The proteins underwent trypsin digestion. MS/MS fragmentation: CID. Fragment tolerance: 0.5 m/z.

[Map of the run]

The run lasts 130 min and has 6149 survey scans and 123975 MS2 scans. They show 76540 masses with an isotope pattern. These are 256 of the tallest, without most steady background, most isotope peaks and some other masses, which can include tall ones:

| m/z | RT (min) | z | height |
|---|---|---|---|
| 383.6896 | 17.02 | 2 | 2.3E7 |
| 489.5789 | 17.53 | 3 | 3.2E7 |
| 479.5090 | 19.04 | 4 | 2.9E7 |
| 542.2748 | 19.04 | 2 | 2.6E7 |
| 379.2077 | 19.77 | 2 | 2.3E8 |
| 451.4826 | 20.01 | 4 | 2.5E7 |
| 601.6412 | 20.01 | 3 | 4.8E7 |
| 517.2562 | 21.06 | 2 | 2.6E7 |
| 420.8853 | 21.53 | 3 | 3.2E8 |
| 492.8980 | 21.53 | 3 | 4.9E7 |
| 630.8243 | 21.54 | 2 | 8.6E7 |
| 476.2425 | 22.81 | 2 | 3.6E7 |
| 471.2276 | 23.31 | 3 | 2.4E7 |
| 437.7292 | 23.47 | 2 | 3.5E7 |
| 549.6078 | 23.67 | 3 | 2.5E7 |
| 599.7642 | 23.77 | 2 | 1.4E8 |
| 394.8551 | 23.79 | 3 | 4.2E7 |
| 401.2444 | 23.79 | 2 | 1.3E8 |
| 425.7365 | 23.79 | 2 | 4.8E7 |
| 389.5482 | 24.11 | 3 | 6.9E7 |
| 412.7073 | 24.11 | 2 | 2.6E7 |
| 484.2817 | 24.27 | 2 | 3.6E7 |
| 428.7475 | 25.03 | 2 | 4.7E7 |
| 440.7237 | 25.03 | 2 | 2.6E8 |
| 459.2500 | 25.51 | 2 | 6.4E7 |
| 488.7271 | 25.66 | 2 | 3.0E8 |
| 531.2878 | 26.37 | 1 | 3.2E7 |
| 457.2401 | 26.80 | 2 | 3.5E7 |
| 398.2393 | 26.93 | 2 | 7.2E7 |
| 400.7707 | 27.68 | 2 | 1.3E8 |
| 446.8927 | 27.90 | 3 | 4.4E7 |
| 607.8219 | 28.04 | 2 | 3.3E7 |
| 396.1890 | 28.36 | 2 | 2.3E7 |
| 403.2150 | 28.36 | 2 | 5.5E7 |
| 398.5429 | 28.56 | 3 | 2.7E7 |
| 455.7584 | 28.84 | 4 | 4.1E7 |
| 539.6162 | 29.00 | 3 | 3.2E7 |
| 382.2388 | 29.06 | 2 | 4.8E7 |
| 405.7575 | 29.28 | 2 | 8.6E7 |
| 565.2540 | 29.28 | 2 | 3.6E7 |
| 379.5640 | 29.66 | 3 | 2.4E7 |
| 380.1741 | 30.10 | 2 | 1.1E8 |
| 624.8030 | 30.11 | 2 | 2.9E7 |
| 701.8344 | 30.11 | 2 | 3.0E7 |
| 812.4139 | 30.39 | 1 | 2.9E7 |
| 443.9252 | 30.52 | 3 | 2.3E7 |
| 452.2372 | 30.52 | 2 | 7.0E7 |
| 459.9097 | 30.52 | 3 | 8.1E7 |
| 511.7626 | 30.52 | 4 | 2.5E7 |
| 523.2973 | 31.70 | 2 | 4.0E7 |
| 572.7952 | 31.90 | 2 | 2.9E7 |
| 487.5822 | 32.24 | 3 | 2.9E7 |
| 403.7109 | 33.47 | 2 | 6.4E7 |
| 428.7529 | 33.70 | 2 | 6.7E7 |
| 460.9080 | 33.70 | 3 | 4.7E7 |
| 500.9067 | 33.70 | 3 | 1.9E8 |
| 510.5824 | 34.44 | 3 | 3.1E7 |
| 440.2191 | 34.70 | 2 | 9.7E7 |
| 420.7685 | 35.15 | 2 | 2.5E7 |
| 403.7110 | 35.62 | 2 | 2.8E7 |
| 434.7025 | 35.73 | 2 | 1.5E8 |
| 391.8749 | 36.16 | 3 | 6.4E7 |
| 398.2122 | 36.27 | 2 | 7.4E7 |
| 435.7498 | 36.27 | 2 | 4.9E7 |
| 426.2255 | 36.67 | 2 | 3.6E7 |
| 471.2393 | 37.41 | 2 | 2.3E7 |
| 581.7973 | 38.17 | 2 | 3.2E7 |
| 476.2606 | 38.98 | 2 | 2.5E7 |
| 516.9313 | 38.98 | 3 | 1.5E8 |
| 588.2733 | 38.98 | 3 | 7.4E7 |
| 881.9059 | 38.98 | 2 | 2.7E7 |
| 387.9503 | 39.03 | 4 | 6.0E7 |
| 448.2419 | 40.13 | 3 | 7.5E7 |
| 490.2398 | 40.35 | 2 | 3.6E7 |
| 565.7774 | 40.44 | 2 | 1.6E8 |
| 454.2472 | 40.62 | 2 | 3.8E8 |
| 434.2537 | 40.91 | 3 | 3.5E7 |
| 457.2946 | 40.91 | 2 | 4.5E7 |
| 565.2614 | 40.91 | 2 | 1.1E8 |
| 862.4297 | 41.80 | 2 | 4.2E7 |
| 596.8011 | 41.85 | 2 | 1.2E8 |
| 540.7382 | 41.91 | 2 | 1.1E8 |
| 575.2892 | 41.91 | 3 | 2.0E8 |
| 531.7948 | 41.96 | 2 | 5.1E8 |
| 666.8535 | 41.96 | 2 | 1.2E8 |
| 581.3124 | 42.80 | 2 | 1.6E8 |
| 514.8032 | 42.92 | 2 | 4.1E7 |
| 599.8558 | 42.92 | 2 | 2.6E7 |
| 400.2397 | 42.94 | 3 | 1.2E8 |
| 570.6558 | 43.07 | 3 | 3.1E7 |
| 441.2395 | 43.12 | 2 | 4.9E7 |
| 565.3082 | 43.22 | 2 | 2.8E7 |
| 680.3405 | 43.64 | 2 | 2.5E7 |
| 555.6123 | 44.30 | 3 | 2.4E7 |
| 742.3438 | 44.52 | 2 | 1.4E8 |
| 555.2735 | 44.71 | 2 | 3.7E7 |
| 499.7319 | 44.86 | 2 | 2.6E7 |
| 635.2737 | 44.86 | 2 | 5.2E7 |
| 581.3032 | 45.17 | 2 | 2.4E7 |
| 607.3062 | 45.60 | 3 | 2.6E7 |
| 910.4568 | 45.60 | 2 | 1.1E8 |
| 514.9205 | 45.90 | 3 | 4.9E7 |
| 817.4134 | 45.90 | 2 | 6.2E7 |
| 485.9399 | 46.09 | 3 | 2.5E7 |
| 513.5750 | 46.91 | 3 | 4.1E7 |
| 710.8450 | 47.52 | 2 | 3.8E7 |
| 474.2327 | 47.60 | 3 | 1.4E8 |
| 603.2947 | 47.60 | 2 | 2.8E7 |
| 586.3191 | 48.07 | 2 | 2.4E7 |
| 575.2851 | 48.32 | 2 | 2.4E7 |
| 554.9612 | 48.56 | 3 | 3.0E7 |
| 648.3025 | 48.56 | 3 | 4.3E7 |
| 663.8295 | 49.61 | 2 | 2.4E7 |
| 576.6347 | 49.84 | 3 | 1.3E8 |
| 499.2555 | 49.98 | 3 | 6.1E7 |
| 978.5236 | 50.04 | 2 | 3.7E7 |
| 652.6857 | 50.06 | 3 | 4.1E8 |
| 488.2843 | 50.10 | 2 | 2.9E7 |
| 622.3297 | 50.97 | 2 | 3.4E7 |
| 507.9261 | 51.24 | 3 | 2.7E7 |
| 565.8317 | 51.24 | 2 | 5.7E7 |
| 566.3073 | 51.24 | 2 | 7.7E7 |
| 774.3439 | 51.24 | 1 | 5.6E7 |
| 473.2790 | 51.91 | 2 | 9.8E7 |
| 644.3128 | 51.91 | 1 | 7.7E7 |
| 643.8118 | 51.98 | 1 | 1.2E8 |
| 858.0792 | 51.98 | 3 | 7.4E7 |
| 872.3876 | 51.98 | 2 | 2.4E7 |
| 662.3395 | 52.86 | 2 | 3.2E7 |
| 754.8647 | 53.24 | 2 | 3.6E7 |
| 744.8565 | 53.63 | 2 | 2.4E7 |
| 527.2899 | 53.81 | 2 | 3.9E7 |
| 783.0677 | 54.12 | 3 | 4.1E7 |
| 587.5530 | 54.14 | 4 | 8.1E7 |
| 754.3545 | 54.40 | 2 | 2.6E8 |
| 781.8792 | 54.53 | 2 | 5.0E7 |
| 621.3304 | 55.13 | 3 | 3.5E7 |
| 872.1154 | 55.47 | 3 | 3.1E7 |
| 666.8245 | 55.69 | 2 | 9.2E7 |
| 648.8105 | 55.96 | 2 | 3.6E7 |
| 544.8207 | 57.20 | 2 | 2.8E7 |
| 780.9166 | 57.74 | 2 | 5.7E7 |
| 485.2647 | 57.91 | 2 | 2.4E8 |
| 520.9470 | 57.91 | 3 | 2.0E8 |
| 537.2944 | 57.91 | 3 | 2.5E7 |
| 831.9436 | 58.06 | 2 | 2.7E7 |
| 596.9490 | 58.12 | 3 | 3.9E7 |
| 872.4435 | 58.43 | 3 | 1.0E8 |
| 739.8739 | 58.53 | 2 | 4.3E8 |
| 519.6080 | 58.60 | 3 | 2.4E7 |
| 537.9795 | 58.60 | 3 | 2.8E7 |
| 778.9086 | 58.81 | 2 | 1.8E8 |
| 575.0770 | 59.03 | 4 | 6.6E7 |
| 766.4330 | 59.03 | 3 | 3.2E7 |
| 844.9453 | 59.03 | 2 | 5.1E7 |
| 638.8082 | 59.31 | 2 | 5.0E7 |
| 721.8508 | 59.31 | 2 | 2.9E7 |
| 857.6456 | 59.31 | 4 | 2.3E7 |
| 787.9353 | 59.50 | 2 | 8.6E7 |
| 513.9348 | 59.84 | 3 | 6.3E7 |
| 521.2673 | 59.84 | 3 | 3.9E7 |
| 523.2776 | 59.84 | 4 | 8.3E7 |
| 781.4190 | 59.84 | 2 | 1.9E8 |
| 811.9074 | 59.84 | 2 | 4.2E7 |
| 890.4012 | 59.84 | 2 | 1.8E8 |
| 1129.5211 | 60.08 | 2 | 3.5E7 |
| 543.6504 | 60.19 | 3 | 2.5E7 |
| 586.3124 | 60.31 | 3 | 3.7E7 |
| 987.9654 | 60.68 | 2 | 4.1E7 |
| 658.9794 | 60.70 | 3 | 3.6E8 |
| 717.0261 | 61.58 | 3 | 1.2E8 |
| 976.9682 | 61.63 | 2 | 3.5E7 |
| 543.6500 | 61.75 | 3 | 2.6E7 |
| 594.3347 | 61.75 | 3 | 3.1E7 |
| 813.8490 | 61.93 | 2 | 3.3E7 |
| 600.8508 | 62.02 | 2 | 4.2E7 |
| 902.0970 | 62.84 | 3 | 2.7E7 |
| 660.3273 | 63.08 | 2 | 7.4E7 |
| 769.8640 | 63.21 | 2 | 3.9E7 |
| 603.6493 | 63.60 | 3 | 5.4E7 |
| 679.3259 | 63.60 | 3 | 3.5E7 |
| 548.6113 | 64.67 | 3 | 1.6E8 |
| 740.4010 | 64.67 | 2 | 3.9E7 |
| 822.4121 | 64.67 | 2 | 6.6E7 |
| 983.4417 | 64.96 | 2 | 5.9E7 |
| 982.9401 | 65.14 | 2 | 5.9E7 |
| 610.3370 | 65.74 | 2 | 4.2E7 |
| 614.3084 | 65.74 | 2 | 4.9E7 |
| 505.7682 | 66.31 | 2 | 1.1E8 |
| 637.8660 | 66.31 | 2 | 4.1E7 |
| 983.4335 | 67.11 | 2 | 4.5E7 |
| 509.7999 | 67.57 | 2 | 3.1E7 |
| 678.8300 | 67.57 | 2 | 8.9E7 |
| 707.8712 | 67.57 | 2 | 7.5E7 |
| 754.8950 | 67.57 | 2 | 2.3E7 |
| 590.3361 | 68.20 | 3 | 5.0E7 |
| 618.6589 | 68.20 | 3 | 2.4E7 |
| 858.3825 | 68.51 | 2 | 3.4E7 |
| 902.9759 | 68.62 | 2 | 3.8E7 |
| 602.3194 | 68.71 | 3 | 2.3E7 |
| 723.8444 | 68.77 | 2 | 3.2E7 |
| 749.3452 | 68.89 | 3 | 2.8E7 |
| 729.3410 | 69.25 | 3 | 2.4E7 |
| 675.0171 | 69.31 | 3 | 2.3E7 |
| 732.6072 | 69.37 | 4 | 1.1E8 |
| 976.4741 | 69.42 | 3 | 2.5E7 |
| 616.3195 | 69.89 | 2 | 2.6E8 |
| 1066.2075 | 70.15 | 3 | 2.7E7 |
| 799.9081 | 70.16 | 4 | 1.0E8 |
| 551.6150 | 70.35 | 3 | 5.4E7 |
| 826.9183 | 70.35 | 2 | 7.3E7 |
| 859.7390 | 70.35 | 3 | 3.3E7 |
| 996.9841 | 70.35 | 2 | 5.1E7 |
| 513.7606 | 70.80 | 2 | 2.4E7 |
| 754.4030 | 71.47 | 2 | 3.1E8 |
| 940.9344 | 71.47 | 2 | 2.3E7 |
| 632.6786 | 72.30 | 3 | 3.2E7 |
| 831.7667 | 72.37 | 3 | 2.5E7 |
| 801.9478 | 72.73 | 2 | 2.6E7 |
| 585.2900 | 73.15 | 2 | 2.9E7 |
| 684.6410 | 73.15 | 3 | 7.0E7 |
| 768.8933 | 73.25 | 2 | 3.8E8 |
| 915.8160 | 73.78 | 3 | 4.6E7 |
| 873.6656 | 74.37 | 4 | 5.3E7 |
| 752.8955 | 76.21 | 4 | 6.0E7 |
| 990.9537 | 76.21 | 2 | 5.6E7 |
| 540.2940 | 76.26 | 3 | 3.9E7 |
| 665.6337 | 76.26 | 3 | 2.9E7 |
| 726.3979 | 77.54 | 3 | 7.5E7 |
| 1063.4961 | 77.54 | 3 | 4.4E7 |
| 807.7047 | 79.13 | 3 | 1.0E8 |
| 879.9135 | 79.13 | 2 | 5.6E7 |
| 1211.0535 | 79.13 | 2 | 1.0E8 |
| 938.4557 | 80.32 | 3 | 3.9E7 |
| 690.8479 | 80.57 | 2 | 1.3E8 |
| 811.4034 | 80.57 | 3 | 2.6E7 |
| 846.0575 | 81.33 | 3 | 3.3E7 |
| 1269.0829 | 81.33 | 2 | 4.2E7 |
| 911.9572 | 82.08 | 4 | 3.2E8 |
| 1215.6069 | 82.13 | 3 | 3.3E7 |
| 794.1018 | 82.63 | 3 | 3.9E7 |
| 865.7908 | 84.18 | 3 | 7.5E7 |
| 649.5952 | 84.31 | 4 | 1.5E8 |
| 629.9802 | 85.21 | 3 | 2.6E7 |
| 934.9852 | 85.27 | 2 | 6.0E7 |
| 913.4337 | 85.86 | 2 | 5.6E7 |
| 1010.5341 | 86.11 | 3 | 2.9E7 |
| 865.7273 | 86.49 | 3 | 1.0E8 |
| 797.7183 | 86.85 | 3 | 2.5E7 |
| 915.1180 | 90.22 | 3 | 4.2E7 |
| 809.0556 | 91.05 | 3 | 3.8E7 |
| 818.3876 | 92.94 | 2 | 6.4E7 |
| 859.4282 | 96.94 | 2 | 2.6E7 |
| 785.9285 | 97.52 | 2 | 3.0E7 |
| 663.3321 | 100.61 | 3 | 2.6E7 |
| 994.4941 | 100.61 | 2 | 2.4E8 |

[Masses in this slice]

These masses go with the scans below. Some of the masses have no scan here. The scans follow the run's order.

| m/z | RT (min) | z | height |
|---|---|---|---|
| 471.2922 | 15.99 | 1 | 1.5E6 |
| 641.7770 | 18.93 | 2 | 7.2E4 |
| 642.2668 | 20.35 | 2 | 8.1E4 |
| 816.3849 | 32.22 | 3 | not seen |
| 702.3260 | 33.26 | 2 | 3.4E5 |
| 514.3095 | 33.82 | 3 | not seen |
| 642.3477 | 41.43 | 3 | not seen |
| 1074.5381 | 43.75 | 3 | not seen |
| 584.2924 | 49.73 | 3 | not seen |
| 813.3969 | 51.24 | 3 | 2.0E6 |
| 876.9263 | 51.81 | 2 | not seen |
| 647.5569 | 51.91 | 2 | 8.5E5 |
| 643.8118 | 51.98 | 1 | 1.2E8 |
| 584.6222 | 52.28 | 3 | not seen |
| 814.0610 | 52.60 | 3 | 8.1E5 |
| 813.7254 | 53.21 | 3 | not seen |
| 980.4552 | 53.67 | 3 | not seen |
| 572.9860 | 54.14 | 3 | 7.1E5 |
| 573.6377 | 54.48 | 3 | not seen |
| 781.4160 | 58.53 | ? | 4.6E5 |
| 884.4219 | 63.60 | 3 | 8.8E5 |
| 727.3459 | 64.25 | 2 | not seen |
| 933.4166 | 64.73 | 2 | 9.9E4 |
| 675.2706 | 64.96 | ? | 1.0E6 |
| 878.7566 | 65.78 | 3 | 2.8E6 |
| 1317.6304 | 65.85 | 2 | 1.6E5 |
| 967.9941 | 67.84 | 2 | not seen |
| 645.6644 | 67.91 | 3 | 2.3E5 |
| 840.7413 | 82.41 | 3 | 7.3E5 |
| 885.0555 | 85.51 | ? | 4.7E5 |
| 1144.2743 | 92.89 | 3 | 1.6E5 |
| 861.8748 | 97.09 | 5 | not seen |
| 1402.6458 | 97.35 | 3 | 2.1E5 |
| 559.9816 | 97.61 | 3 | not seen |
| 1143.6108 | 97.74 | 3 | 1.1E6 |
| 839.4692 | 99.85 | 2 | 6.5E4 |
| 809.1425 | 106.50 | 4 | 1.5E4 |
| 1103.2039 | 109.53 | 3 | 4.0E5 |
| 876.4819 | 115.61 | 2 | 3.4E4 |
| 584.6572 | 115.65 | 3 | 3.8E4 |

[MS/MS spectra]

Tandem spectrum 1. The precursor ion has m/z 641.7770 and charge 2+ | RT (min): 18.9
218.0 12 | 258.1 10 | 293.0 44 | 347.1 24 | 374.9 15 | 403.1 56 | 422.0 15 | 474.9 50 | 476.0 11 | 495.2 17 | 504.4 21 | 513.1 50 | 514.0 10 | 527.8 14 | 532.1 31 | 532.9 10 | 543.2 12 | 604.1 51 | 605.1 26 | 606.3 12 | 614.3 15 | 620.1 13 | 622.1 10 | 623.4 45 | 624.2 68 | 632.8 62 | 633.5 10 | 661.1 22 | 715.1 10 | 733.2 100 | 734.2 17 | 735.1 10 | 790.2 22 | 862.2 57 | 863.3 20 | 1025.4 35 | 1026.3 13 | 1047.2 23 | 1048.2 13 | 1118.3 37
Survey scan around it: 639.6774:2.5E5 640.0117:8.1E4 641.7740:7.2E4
Rank 1: EQYEEEQEAK
How sure: very high
Identified fragments: 733.2 = y6, 632.8 = prec-H2O(2+), 862.2 = y7, 403.1 = b3-H2O, 604.1 = y5, 474.9 = y4, 513.1 = y8(2+), 1118.3 = b9-H2O, 1025.4 = y8, 532.1 = b4-H2O, 605.1 = y5 iso1, 347.1 = y3, 1047.2 = b8-H2O, 661.1 = b5-H2O, 790.2 = b6-H2O, 863.3 = y7 iso1, 734.2 = y6 iso1, 1048.2 = b8-H2O iso1, 1026.3 = y8 iso1, 218.0 = y2, 476.0 = y4 iso1, 258.1 = b2, 532.9 = b4-H2O iso1

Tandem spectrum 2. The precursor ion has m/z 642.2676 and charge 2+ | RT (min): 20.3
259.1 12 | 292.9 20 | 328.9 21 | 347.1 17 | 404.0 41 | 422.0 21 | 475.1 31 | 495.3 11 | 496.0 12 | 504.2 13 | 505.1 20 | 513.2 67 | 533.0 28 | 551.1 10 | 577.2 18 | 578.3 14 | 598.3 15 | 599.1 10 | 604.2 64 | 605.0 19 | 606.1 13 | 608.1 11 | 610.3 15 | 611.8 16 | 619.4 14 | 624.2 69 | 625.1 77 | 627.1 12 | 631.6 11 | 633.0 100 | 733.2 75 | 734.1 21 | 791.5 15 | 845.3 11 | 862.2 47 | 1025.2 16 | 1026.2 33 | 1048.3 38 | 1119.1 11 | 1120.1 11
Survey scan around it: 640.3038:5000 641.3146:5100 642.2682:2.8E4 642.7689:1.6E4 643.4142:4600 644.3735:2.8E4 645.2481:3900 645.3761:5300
Relative to scan 1, this peptide measures about 0.98 Da heavier. Recurring here: scan 1's y3, y4, y5, y6, y7, y8 and y8(2+).
Rank 1: EQ[+0.9840]YEEEQEAK
How sure: high
Identified fragments: 633.0 = prec-H2O(2+), 733.2 = y6, 513.2 = y8(2+), 604.2 = y5, 862.2 = y7, 404.0 = b3-H2O, 1048.3 = b8-H2O, 475.1 = y4, 533.0 = b4-H2O, 734.1 = y6 iso1, 422.0 = b3, 347.1 = y3, 1025.2 = y8, 504.2 = y8-H2O(2+), 845.3 = y7-NH3, 551.1 = b4

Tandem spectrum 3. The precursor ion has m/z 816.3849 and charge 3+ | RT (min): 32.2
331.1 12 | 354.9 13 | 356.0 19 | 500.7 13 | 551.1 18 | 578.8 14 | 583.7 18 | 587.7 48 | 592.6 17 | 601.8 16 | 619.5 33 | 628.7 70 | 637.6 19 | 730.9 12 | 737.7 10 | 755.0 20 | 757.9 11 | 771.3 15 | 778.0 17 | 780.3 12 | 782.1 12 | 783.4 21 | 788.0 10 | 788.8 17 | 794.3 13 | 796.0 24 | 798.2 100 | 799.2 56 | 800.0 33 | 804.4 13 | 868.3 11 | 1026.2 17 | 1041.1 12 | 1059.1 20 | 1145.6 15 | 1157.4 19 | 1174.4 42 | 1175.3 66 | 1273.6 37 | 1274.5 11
Rank 1: TQEKPEGTETTAPTTN[+0.9840]GSLGDPSK
How sure: moderate
Identified fragments: 587.7 = y12(2+), 1174.4 = y12, 1273.6 = b12, 1059.1 = b21(2+), 637.6 = b12(2+), 778.0 = b15-H2O(2+), 788.8 = y16(2+), 601.8 = b11(2+), 578.8 = y12-H2O(2+), 500.7 = b9(2+), 331.1 = y3, 1274.5 = b12 iso1, 868.3 = y18(2+)

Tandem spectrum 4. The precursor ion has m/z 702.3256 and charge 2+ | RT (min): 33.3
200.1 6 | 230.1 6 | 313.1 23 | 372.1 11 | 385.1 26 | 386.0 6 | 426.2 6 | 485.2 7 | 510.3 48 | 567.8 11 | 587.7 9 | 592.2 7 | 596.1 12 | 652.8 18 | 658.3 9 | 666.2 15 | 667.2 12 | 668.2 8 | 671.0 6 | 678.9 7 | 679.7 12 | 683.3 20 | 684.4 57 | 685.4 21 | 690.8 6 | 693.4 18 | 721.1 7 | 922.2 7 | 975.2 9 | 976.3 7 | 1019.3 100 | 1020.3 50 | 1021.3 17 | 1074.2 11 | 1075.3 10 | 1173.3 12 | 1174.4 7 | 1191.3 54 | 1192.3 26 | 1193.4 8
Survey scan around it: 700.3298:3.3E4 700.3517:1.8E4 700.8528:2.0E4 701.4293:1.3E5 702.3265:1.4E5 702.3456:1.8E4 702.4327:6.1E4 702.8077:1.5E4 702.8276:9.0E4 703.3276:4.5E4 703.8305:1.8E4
Rank 1: VLGN[+0.9840]PSNEEMNAK
How sure: very high
Identified fragments: 1019.3 = y9, 1191.3 = y11, 1020.3 = y9 iso1, 510.3 = y9(2+), 1192.3 = y11 iso1, 385.1 = b4, 683.3 = b7, 652.8 = y12(2+), 693.4 = prec-H2O(2+), 666.2 = b7-NH3, 1173.3 = y11-H2O, 596.1 = y11(2+), 567.8 = y10(2+), 592.2 = y5, 721.1 = y6, 922.2 = y8, 386.0 = b4 iso1, 200.1 = y2-H2O

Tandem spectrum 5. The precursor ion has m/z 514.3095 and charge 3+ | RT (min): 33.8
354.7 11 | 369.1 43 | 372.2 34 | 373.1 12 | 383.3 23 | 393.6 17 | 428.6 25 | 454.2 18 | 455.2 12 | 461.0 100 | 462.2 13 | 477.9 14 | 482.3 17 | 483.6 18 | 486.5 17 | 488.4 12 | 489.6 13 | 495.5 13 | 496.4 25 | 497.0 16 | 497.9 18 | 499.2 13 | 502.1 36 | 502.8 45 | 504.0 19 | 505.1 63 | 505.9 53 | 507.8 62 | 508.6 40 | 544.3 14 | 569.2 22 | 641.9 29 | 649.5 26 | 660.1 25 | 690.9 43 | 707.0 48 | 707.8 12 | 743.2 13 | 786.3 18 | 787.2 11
Rank 1: KPEVPPPKVPEVPK
How sure: very high
Identified fragments: 707.0 = y13(2+), 649.5 = b12(2+) or y12-H2O(2+), 569.2 = y5, 454.2 = b4, 544.3 = y10(2+)

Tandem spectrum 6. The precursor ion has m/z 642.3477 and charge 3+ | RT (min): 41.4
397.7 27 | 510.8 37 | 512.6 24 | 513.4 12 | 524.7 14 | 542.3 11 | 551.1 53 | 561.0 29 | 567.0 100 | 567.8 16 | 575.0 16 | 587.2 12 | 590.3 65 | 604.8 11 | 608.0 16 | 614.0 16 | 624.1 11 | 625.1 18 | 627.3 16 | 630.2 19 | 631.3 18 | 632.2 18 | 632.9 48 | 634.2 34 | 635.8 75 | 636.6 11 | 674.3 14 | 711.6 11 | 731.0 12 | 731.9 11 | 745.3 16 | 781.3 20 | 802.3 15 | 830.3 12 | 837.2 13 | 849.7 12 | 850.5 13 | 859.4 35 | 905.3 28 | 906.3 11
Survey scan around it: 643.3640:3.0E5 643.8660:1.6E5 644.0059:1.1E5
Rank 1: LIHVQKWN[+0.9840]GQETTLTR
How sure: very low
Runners-up: LIHVQ[+0.9840]KWNGQETTLTR - very low
Identified fragments for the leading candidate: 567.0 = y14(3+), 510.8 = y9(2+) or b8(2+), 905.3 = y8 or b7, 781.3 = y13(2+)

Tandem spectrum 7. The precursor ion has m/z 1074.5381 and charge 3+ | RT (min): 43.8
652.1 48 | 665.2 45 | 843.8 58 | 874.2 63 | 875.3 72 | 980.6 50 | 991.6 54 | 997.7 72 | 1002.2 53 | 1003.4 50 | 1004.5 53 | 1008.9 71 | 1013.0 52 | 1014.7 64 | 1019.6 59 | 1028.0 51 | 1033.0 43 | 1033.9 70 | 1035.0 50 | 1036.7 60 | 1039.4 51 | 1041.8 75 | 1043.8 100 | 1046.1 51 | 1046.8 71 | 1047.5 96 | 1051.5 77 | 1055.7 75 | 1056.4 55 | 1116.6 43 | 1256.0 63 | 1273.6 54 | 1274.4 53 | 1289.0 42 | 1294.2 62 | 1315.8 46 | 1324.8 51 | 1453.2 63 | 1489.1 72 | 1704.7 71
Rank 1: no reliable match

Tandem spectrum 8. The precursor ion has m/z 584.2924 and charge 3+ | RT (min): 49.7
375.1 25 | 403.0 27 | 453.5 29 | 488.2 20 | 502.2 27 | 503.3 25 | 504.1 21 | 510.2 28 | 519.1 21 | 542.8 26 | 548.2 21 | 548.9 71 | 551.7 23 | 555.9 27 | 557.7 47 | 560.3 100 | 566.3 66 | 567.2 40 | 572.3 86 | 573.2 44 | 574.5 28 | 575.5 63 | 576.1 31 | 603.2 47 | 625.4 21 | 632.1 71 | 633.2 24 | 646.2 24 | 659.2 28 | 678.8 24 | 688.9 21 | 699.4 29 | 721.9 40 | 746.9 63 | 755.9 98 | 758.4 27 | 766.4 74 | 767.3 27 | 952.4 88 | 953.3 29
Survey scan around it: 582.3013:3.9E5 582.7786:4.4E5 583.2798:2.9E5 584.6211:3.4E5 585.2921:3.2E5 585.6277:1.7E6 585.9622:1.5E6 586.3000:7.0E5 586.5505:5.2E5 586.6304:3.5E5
Rank 1: SGNPYITLSSQDINNK
How sure: very high
Identified fragments: 560.3 = y10(2+), 632.1 = b12(2+) or b6, 746.9 = y13(2+), 603.2 = y5, 453.5 = y8(2+), 510.2 = y9(2+), 375.1 = y3, 519.1 = b5, 688.9 = b13(2+), 488.2 = y4

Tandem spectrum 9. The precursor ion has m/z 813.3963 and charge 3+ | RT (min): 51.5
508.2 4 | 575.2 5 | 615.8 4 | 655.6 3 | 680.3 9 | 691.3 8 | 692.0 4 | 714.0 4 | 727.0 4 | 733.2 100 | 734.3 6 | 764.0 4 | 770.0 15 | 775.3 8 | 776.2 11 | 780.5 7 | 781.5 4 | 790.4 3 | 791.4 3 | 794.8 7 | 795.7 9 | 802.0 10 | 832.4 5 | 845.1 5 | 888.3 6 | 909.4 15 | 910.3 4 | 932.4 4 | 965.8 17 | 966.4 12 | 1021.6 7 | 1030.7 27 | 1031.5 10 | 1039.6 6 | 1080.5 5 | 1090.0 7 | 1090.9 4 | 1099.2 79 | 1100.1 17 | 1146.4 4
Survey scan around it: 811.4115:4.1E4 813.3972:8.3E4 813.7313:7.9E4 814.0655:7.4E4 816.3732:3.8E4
Rank 1: IQHELEEAEERADIAESQVNK
How sure: low
Runners-up: LQHELEEAEERADIAESQVNK - low
Identified fragments for the leading candidate: 733.2 = y19(3+) or b6-NH3, 1099.2 = y19(2+), 1030.7 = y18(2+), 965.8 = y17(2+), 909.4 = y16(2+), 776.2 = b13(2+), 680.3 = y12(2+), 775.3 = y7, 780.5 = y14(2+), 888.3 = y8, 575.2 = y5, 832.4 = b14(2+), 1146.4 = b20(2+), 508.2 = b4, 615.8 = y11(2+)

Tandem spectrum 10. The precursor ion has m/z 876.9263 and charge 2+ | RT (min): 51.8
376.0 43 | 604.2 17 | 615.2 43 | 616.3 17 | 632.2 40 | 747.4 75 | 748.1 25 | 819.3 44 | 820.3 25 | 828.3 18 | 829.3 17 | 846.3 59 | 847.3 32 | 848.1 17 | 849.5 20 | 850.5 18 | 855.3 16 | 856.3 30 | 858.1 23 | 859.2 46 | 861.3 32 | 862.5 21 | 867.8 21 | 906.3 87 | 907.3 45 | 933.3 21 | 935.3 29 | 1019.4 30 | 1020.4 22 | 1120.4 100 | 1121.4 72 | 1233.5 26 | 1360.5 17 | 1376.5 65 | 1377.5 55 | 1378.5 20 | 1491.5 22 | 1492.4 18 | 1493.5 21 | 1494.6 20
Rank 1: SGNPYITLSSQDIN[+0.9840]NK picked at isotope +1
How sure: high
Identified fragments: 1120.4 = y10, 906.3 = y8, 747.4 = y13(2+), 1121.4 = y10 iso1, 1376.5 = b13, 846.3 = b8, 1377.5 = b13 iso1, 907.3 = y8 iso1, 819.3 = y7, 376.0 = y3, 615.2 = b6-NH3, 632.2 = b6, 847.3 = b8 iso1, 1019.4 = y9, 1233.5 = y11, 820.3 = y7 iso1, 1020.4 = b10, 1491.5 = b14, 933.3 = b9, 1493.5 = y13, 1494.6 = y13 iso1, 1492.4 = b14 iso1, 828.3 = b8-H2O, 604.2 = y5 or a6, 616.3 = b6-NH3 iso1

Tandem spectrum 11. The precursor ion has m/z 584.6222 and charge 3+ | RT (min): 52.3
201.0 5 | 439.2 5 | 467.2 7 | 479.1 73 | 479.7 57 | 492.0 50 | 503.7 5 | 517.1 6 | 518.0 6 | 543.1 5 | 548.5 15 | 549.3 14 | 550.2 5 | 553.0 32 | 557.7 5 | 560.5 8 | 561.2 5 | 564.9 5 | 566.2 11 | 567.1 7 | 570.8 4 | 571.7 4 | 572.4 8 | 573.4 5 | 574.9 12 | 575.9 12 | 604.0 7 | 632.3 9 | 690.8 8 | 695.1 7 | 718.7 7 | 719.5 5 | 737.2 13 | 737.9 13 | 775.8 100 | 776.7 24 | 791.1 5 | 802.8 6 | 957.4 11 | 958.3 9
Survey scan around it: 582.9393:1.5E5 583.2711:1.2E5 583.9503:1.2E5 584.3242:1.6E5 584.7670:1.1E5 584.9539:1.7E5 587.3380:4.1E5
Rank 1: unknown

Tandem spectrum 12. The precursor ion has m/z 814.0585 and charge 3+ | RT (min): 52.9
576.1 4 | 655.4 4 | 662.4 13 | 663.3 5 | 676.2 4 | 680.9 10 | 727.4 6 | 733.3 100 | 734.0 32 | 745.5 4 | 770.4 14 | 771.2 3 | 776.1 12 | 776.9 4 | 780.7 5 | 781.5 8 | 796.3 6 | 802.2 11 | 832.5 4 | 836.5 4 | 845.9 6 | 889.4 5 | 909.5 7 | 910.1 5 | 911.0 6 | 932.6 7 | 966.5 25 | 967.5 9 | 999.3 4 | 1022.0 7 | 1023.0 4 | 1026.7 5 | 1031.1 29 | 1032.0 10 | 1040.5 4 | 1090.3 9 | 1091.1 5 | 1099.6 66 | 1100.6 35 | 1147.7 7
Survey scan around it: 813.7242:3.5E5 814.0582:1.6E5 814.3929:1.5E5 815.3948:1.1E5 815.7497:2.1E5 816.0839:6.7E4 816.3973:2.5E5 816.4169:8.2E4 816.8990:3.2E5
Rank 1: IQHELEEAEERADIAESQ[+0.9840]VNK picked at isotope +1
How sure: low
Runners-up: IQHELEEAEERADIAESQVN[+0.9840]K picked at isotope +1 - very low
Identified fragments for the leading candidate: 733.3 = y19(3+) or b6-NH3, 1099.6 = y19(2+), 1031.1 = y18(2+), 966.5 = y17(2+), 770.4 = y20-H2O(3+) or y20-NH3(3+), 776.1 = b13(2+) or y20(3+), 680.9 = y12(2+), 1090.3 = b19(2+), 910.1 = y16(2+), 889.4 = y8, 1040.5 = b18(2+), 832.5 = b14(2+), 745.5 = y13(2+)

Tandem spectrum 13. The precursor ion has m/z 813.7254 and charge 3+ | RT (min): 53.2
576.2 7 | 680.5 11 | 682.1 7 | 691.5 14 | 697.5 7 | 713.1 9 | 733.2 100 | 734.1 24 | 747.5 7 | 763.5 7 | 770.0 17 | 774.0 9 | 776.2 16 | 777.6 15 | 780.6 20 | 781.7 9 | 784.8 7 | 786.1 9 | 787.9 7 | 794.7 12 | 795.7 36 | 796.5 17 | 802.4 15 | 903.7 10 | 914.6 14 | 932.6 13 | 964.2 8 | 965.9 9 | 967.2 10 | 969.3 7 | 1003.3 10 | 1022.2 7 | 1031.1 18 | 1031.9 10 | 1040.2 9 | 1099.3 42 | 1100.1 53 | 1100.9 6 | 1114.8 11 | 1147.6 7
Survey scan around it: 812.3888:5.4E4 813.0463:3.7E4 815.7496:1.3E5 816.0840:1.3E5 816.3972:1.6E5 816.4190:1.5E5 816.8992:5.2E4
Rank 1: IQHELEEAEERADIAESQVN[+0.9840]K
How sure: very low
Runners-up: IQHELEEAEERADIAESQ[+0.9840]VNK - very low
Identified fragments for the leading candidate: 733.2 = b6-NH3 or y19(3+), 1099.3 = y19(2+), 1031.1 = y18(2+) or b18-H2O(2+), 932.6 = b16(2+) or b8-H2O, 1040.2 = b18(2+), 1022.2 = y18-H2O(2+), 576.2 = y5

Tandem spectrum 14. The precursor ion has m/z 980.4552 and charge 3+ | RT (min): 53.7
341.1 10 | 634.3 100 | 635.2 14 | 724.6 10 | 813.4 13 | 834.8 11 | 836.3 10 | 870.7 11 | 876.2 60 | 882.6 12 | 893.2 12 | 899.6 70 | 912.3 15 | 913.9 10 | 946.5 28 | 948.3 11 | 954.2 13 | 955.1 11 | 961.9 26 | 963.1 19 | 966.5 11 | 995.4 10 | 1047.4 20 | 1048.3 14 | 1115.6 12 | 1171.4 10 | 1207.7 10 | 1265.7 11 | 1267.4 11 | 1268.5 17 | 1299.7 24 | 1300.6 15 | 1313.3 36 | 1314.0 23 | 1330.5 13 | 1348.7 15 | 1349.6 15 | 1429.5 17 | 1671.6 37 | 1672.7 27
Rank 1: LEAPDADELPRSDFDPGQDTYQHPPK picked at isotope +1
How sure: high
Identified fragments: 634.3 = y11(2+), 899.6 = y24(3+), 876.2 = y23(3+) or b16-H2O(2+), 1671.6 = b15, 1313.3 = y23(2+), 1672.7 = b15 iso1, 1299.7 = b23(2+), 1348.7 = y24(2+), 813.4 = a8, 1267.4 = y11, 1207.7 = b11, 836.3 = b15(2+), 1171.4 = y20(2+), 341.1 = y3

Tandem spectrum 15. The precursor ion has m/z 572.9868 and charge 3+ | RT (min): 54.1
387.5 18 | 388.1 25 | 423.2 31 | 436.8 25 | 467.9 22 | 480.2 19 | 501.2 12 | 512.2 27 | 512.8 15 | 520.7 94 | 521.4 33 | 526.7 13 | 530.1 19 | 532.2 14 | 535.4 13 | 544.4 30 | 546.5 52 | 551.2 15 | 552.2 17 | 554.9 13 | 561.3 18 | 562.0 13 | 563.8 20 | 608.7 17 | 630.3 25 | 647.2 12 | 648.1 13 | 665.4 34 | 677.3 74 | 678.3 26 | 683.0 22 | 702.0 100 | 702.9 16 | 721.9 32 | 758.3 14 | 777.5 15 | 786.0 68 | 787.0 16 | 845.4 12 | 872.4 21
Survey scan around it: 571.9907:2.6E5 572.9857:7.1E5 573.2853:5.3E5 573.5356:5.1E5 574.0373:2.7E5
Rank 1: RIPYFPANQEILQK
How sure: very high
Identified fragments: 520.7 = y9(2+), 677.3 = b5, 786.0 = b13(2+), 665.4 = b11(2+), 721.9 = b12(2+), 423.2 = b7(2+), 544.4 = b9(2+), 678.3 = b5 iso1, 388.1 = y3, 630.3 = y5, 436.8 = y7(2+), 872.4 = y7, 530.1 = b4, 480.2 = b8(2+), 608.7 = b10(2+), 758.3 = y6, 501.2 = y4, 845.4 = b7

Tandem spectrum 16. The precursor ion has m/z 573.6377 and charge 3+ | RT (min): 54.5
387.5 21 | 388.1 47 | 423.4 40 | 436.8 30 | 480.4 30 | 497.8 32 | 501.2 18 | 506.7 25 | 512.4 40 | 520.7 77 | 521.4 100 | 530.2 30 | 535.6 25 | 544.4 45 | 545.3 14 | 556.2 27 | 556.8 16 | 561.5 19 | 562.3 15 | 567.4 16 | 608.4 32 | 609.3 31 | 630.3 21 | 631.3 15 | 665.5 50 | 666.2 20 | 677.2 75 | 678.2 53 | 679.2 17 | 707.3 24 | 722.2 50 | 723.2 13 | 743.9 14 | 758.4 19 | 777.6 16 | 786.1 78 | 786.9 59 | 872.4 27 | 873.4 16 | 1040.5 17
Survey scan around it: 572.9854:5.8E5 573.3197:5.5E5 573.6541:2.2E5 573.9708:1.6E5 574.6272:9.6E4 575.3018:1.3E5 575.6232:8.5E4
Rank 1: RIPYFPANQ[+0.9840]EILQK picked at isotope +1
How sure: moderate
Identified fragments: 521.4 = y9(2+), 786.1 = b13(2+), 677.2 = b5, 665.5 = b11(2+), 722.2 = b12(2+), 388.1 = y3, 423.4 = b7(2+), 480.4 = b8(2+), 530.2 = b4, 387.5 = b6(2+), 630.3 = y5, 501.2 = y4, 777.6 = b13-H2O(2+), 567.4 = prec-H2O(3+)

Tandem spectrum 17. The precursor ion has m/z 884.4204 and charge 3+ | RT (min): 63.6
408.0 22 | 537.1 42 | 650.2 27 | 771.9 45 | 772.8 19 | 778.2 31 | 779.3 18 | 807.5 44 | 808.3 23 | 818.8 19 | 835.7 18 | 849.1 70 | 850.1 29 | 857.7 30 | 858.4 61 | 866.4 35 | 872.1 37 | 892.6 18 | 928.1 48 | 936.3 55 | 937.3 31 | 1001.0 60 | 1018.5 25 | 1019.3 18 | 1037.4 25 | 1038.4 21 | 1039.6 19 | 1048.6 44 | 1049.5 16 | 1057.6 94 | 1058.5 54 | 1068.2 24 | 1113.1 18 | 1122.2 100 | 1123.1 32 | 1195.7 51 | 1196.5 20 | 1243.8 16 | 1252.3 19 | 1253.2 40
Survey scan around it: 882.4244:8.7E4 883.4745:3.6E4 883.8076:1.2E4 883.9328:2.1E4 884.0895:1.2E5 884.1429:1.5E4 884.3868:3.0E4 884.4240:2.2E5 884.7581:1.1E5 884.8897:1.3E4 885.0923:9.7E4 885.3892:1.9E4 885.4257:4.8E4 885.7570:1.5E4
Rank 1: ELEEISERLEEAGGATSAQIEM[+15.9949]NK picked at isotope +1
How sure: low
Identified fragments: 1122.2 = b21(2+), 1057.6 = b20(2+), 858.4 = b16(2+), 1001.0 = b19(2+), 936.3 = y8, 1195.7 = b22(2+), 928.1 = b18-H2O(2+), 771.9 = b14(2+), 807.5 = b15(2+), 1048.6 = b20-H2O(2+), 537.1 = y4, 937.3 = y8 iso1, 778.2 = y6, 650.2 = y5, 1037.4 = y9, 408.0 = y3, 1038.4 = y9 iso1, 779.3 = y6 iso1, 1113.1 = b21-H2O(2+), 892.6 = b17-H2O(2+), 1243.8 = b23-H2O(2+)

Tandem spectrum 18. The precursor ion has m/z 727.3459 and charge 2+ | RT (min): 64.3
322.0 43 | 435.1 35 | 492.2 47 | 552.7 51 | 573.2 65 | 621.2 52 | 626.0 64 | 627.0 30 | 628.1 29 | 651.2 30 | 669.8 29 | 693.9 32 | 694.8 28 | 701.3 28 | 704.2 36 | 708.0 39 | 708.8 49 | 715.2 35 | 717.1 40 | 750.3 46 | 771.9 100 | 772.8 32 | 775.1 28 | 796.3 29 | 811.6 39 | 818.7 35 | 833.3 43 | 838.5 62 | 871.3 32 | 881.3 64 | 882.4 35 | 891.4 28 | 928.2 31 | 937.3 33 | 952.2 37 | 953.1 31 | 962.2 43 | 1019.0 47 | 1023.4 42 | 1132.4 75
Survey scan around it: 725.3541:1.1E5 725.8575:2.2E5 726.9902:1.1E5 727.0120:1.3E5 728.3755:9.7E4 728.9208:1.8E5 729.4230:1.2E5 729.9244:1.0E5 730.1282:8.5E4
Rank 1: AMVEAAMEEGIFR
How sure: very high
Identified fragments: 1132.4 = b11, 573.2 = b6, 881.3 = y7, 621.2 = y5, 492.2 = y4, 750.3 = y6, 322.0 = y2, 833.3 = b8, 1023.4 = y9, 952.2 = y8, 704.2 = b7, 435.1 = y3, 882.4 = y7 iso1

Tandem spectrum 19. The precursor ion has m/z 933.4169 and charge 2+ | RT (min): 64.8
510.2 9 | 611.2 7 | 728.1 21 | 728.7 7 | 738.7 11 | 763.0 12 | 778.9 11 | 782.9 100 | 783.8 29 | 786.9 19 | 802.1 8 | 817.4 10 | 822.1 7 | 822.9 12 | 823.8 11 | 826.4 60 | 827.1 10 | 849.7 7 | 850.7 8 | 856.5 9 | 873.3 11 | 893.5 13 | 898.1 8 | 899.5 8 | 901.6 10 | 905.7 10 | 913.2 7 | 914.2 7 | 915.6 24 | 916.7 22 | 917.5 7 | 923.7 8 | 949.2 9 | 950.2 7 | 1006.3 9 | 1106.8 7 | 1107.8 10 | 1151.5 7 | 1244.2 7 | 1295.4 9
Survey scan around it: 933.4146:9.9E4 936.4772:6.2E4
Rank 1: TLSPGDSFSTFDTPYCK
How sure: high
Identified fragments: 782.9 = y14(2+), 826.4 = y15(2+), 873.3 = y7, 817.4 = y15-H2O(2+), 1295.4 = y11, 510.2 = y4, 611.2 = y5

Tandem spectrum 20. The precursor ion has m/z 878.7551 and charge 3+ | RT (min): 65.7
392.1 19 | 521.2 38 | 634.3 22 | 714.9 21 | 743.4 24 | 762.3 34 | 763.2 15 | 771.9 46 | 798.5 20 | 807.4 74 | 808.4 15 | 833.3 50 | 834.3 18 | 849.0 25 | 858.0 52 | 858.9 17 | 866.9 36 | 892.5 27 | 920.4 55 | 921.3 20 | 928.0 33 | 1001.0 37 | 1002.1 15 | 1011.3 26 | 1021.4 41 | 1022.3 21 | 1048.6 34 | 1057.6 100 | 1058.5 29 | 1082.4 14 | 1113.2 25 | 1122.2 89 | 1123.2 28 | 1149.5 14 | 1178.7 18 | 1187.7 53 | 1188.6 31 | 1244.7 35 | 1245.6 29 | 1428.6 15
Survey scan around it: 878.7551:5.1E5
Rank 1: ELEEISERLEEAGGATSAQIEMNK
How sure: very high
Identified fragments: 1057.6 = b20(2+), 1122.2 = b21(2+), 807.4 = b15(2+), 920.4 = y8, 1187.7 = b22(2+), 858.0 = b16(2+), 833.3 = y7, 771.9 = b14(2+), 1021.4 = y9, 521.2 = y4, 1001.0 = b19(2+), 1244.7 = b23(2+), 762.3 = y6, 1048.6 = b20-H2O(2+), 928.0 = b18-H2O(2+), 892.5 = b17-H2O(2+), 1011.3 = y19(2+), 849.0 = b16-H2O(2+), 1113.2 = b21-H2O(2+), 743.4 = b13(2+), 634.3 = y5, 1022.3 = y9 iso1, 714.9 = b12(2+), 921.3 = y8 iso1, 798.5 = b15-H2O(2+), 392.1 = y3, 834.3 = y7 iso1, 1178.7 = b22-H2O(2+), 763.2 = y6 iso1, 1428.6 = b12, 1149.5 = y11, 1082.4 = b9-NH3

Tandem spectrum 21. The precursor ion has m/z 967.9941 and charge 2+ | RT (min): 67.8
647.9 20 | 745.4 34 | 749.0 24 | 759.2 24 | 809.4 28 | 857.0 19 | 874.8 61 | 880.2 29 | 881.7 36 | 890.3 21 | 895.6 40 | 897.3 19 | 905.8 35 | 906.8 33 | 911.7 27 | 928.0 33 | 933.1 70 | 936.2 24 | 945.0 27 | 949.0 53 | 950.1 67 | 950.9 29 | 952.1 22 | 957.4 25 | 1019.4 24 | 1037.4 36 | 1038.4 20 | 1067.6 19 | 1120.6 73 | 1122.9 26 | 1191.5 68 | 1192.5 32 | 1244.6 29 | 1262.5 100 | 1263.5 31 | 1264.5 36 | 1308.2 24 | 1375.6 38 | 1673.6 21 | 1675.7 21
Rank 1: SVMLQ[+0.9840]IAATELEKEESR
How sure: low
Runners-up: SVMLQIAATELEKEESR picked at isotope +1 - low
Identified fragments for the leading candidate: 1262.5 = y11, 1120.6 = y9, 1191.5 = y10, 874.8 = y15(2+), 1375.6 = y12, 1192.5 = y10 iso1, 1263.5 = y11 iso1, 1244.6 = y11-H2O, 809.4 = y14(2+), 1019.4 = y8, 759.2 = y6-H2O, 890.3 = y7, 1673.6 = b15

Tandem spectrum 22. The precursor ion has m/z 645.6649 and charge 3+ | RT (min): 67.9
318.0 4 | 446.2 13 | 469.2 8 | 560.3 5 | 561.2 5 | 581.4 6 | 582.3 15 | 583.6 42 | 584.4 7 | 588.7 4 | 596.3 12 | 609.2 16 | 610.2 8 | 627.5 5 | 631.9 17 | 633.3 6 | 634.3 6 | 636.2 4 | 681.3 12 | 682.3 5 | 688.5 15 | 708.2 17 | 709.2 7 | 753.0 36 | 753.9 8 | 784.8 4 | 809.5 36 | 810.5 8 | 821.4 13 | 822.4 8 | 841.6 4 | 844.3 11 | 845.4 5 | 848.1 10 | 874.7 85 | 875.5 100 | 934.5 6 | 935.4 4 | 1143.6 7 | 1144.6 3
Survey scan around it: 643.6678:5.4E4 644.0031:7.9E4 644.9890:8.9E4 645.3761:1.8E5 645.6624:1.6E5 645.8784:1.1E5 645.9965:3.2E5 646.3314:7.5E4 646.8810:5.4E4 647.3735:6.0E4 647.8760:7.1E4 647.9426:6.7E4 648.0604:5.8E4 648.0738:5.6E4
Rank 1: SVMLQ[+0.9840]IAATELEKEESR
How sure: very high
Identified fragments: 874.7 = y15(2+), 583.6 = y15(3+), 809.5 = y14(2+), 753.0 = y13(2+), 631.9 = y11(2+), 708.2 = b13(2+), 688.5 = y12(2+), 446.2 = y7(2+), 596.3 = y10(2+), 560.3 = b5, 318.0 = b3

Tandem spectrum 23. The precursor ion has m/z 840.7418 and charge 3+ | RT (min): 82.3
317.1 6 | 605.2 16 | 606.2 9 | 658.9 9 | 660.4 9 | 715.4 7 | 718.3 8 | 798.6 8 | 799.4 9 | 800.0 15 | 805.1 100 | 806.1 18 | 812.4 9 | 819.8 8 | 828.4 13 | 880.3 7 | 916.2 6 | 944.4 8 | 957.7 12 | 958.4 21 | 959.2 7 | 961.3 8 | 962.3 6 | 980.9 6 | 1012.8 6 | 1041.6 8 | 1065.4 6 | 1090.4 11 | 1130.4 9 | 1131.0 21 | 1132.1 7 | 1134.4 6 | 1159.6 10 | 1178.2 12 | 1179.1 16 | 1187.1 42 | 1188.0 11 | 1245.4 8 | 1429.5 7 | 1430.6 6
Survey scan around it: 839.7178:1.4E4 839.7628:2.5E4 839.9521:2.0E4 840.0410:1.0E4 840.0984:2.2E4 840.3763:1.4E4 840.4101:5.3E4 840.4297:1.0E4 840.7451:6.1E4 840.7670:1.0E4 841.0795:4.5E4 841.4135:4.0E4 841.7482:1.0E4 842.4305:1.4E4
Rank 1: WNTDNTLGTEIAIEDQIC[+57.0215]QGLK picked at isotope +1
How sure: moderate
Identified fragments: 1187.1 = b21(2+), 958.4 = b17(2+), 605.2 = y5, 1178.2 = b21-H2O(2+), 1090.4 = y9, 1130.4 = b20(2+), 658.9 = b12(2+), 944.4 = y8-NH3, 1245.4 = b11, 718.3 = y6, 961.3 = y8, 715.4 = b13(2+), 1429.5 = b13, 1430.6 = b13 iso1, 317.1 = y3

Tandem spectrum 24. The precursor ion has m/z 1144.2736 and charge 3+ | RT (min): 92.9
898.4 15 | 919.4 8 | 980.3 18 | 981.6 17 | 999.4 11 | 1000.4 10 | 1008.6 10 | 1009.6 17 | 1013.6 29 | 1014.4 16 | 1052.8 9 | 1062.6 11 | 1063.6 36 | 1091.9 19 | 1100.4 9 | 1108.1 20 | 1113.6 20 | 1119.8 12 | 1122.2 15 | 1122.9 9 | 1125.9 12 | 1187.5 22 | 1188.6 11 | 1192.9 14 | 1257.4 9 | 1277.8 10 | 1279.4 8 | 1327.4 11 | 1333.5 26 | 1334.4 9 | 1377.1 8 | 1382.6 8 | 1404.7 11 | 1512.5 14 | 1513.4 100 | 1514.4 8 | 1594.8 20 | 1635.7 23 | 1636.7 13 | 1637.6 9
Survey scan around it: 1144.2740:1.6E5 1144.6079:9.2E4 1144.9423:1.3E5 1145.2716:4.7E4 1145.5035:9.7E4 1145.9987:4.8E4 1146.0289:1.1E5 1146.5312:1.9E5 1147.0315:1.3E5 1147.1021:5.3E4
Rank 1: EIYPYVIQELRPTLN[+0.9840]ELGISTPEELGLDKV picked at isotope +1
How sure: high
Identified fragments: 1063.6 = y28(3+), 1013.6 = y19(2+), 1333.5 = y24(2+), 1187.5 = y11, 1594.8 = y28(2+), 1091.9 = y20(2+), 981.6 = y9-H2O, 1122.2 = b19(2+), 1188.6 = y11 iso1, 1404.7 = b11, 999.4 = y9, 1100.4 = y10

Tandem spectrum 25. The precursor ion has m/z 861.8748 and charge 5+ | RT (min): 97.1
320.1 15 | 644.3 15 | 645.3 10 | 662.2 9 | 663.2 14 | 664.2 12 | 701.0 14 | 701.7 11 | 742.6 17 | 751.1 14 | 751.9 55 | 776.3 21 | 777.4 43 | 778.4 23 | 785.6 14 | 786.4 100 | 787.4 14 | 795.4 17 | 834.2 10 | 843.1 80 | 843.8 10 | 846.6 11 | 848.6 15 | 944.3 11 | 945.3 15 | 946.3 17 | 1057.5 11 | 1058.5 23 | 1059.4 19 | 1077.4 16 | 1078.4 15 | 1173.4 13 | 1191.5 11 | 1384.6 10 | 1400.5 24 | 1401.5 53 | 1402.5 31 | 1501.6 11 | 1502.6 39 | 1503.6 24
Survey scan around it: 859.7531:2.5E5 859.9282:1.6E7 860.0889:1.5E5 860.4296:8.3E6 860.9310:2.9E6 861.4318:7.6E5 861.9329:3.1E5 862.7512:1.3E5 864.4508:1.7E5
Rank 1: not identified

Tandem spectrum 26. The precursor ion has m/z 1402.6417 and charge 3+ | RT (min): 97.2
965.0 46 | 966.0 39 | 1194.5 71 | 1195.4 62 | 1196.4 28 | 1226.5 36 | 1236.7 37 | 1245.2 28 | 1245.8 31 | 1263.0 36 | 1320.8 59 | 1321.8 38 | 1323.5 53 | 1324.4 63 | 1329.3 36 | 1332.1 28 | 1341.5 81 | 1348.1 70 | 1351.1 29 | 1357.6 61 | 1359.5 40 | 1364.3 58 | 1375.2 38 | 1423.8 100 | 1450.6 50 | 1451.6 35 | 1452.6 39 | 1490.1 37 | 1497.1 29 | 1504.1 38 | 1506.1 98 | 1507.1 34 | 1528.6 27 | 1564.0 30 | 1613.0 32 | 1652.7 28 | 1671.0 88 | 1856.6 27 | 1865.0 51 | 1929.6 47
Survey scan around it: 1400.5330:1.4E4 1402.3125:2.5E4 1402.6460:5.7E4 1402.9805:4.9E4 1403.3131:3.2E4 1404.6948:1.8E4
Rank 1: DYWTYHGSFTTPPCEECIVWLLLKEPMTVSSDQMAK
How sure: high
Identified fragments: 1671.0 = y30(2+) or b28(2+), 1194.5 = y11, 1195.4 = y11 iso1, 1364.3 = y35(3+), 1323.5 = y12, 1929.6 = b33(2+), 1359.5 = b11, 1856.6 = b32-H2O(2+)

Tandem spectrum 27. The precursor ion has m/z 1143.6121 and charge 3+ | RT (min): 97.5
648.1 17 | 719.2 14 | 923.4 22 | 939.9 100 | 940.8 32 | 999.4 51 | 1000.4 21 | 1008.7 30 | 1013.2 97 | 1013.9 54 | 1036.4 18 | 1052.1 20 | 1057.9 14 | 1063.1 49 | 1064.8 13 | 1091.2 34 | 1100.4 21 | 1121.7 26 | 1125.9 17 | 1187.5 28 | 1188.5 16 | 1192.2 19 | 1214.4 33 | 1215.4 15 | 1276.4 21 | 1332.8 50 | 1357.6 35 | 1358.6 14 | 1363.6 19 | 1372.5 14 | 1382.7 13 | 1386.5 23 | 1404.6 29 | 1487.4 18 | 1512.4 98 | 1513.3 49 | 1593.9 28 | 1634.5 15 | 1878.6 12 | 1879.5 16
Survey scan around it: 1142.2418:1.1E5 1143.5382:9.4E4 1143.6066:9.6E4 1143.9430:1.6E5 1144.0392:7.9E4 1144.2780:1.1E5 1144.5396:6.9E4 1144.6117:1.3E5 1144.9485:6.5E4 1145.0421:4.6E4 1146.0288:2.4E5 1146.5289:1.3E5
Rank 1: EIYPYVIQELRPTLNELGISTPEELGLDKV
How sure: high
Identified fragments: 1512.4 = y27(2+), 1013.2 = y19(2+), 999.4 = y9, 1332.8 = y24(2+), 1063.1 = y28(3+), 1357.6 = y13, 1091.2 = y20(2+), 1008.7 = y27(3+), 1404.6 = b11, 1593.9 = y28(2+), 1187.5 = y11, 1121.7 = b19(2+), 1100.4 = y10, 1276.4 = y23(2+), 1000.4 = y9 iso1, 1036.4 = b17(2+), 648.1 = b5-H2O, 1188.5 = y11 iso1, 1358.6 = y13 iso1, 1382.7 = y25(2+), 1064.8 = b18(2+)

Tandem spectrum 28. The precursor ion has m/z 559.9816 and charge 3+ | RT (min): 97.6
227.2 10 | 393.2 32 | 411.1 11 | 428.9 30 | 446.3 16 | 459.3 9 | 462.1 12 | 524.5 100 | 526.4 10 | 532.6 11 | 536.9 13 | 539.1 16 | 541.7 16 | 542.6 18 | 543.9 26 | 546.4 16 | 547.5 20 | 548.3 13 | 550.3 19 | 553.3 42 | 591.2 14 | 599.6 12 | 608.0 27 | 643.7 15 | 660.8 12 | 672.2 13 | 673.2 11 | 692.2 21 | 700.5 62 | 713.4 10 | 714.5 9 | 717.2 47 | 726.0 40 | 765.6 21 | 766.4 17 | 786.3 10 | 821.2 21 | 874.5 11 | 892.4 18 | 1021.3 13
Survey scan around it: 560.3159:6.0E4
Rank 1: ILLAN[+0.9840]FLAQTEALMK picked at isotope +1
How sure: low
Runners-up: ILLANFLAQ[+0.9840]TEALMK picked at isotope +1 - very low
Identified fragments for the leading candidate: 700.5 = b13(2+), 726.0 = y13(2+), 543.9 = b10(2+), 446.3 = y8(2+), 643.7 = b12(2+), 591.2 = y5, 599.6 = b11-H2O(2+), 462.1 = y4, 411.1 = y7(2+) or b4, 786.3 = b7, 526.4 = b5, 227.2 = b2

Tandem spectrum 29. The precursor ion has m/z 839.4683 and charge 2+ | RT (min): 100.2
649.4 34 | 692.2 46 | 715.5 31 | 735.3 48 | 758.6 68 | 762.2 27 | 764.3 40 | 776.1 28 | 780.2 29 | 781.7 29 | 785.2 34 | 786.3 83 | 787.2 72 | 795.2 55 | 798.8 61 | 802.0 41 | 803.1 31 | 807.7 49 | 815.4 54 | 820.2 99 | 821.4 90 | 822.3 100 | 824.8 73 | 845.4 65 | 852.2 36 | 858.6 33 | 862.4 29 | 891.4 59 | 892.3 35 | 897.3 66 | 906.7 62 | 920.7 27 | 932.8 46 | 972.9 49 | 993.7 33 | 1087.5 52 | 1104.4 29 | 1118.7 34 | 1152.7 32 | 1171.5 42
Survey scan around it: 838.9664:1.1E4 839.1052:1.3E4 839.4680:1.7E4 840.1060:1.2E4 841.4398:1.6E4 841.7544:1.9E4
Rank 1: none found

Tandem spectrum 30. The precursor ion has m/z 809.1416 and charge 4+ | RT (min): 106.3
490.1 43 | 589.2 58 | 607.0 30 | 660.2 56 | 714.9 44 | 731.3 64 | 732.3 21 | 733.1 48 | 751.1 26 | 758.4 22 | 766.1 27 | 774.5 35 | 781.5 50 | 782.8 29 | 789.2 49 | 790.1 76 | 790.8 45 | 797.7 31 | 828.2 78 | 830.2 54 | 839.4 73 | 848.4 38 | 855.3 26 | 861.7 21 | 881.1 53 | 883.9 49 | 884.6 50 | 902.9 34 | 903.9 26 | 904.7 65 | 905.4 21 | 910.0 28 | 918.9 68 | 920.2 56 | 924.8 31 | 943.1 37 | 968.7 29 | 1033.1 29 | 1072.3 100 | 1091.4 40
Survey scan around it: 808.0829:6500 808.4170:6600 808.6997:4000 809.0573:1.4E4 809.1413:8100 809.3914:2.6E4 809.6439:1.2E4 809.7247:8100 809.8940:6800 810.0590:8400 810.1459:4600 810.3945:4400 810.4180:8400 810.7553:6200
Rank 1: MYPTDDSAPLPAGTLDQPLFEVIQEAMQR
How sure: low
Identified fragments: 1072.3 = y19(2+), 1091.4 = b10, 766.1 = b15(2+)

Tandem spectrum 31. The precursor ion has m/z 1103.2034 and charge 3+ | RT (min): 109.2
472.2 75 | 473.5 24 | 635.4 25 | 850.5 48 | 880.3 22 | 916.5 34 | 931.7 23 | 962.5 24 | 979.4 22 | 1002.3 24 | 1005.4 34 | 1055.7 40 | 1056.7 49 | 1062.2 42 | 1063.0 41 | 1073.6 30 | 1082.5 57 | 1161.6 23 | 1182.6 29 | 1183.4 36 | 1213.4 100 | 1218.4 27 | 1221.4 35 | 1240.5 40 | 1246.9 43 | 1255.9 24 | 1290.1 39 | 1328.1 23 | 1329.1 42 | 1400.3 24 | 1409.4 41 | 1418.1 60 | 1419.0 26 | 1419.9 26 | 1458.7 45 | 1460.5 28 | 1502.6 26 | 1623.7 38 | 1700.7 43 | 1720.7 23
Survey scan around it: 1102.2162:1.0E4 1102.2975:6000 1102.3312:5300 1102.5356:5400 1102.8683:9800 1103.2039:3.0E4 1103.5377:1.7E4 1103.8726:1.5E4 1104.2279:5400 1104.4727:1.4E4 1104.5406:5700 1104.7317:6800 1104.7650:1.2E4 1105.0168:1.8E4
Rank 1: AFAGDIANQLATDAVQIFGGYGFNTEYPVEK picked at isotope +1
How sure: low
Identified fragments: 472.2 = y4, 1418.1 = b27(2+), 850.5 = b17(2+), 1458.7 = b15, 1062.2 = b21(2+), 1409.4 = b27-H2O(2+), 1183.4 = y10, 1221.4 = b24(2+), 1460.5 = y13, 635.4 = y5, 1328.1 = b26-H2O(2+) or b26-NH3(2+), 1720.7 = y15, 979.4 = y8

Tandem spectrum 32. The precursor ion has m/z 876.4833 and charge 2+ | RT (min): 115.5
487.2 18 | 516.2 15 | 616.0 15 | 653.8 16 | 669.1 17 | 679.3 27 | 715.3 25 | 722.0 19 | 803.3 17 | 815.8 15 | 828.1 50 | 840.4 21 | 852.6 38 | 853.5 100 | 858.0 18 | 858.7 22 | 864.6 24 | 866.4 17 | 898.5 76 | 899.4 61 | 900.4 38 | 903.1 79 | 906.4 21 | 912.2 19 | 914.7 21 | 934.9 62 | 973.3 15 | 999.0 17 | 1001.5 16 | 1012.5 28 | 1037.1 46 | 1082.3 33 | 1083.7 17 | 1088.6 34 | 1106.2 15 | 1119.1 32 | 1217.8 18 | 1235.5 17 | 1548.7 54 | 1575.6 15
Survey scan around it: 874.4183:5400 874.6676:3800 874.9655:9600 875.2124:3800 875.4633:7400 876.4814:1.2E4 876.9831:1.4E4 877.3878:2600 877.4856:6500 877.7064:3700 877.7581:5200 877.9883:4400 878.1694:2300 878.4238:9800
Rank 1: GTSFEFALAIVEALVGK
How sure: very high
Identified fragments: 899.4 = y9, 1548.7 = b15, 900.4 = y9 iso1, 1012.5 = y10, 715.3 = y7, 906.4 = b9-H2O, 487.2 = y5, 1083.7 = y11, 669.1 = b6, 616.0 = y12(2+)

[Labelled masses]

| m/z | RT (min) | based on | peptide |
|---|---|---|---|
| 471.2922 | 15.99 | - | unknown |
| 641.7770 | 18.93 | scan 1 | EQYEEEQEAK |
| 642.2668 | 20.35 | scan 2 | EQ[+0.9840]YEEEQEAK |
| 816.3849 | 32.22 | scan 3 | TQEKPEGTETTAPTTN[+0.9840]GSLGDPSK (uncertain) |
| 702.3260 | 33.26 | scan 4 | VLGN[+0.9840]PSNEEMNAK |
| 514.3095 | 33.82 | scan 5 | KPEVPPPKVPEVPK |
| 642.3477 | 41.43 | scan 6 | LIHVQKWN[+0.9840]GQETTLTR (only a guess) |
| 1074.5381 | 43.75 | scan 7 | unknown |
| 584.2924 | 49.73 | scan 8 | SGNPYITLSSQDINNK |
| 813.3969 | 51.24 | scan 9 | IQHELEEAEERADIAESQVNK (I or L uncertain) |
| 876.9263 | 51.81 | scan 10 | SGNPYITLSSQDIN[+0.9840]NK picked at isotope +1 |
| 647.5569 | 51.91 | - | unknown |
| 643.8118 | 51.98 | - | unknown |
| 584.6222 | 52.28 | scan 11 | unknown |
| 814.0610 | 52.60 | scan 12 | IQHELEEAEERADIAESQ[+0.9840]VNK picked at isotope +1 (uncertain) |
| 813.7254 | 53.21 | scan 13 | IQHELEEAEERADIAESQVN[+0.9840]K (only a guess) |
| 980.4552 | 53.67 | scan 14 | LEAPDADELPRSDFDPGQDTYQHPPK picked at isotope +1 |
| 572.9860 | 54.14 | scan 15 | RIPYFPANQEILQK |
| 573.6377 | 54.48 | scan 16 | RIPYFPANQ[+0.9840]EILQK picked at isotope +1 (uncertain) |
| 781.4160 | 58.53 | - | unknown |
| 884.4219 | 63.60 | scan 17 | ELEEISERLEEAGGATSAQIEM[+15.9949]NK picked at isotope +1 (only a guess) |
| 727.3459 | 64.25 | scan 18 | AMVEAAMEEGIFR |
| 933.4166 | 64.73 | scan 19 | TLSPGDSFSTFDTPYCK |
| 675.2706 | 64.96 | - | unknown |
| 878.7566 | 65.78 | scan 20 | ELEEISERLEEAGGATSAQIEMNK |
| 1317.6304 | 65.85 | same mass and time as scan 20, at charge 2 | ELEEISERLEEAGGATSAQIEMNK |
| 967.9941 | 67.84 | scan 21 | SVMLQ[+0.9840]IAATELEKEESR (uncertain) |
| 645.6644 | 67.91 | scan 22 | SVMLQ[+0.9840]IAATELEKEESR |
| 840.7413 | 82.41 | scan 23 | WNTDNTLGTEIAIEDQIC[+57.0215]QGLK picked at isotope +1 (uncertain) |
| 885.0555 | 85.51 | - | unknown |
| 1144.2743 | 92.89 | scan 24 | EIYPYVIQELRPTLN[+0.9840]ELGISTPEELGLDKV picked at isotope +1 |
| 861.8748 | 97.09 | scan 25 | unknown |
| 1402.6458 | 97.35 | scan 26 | DYWTYHGSFTTPPCEECIVWLLLKEPMTVSSDQMAK |
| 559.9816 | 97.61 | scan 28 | ILLAN[+0.9840]FLAQTEALMK picked at isotope +1 (uncertain) |
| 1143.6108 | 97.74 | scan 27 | EIYPYVIQELRPTLNELGISTPEELGLDKV |
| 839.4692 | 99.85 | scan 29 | unknown |
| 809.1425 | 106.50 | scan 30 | MYPTDDSAPLPAGTLDQPLFEVIQEAMQR (uncertain) |
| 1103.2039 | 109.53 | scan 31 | AFAGDIANQLATDAVQIFGGYGFNTEYPVEK picked at isotope +1 (uncertain) |
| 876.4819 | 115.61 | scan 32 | GTSFEFALAIVEALVGK |
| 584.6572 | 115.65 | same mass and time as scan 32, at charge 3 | GTSFEFALAIVEALVGK |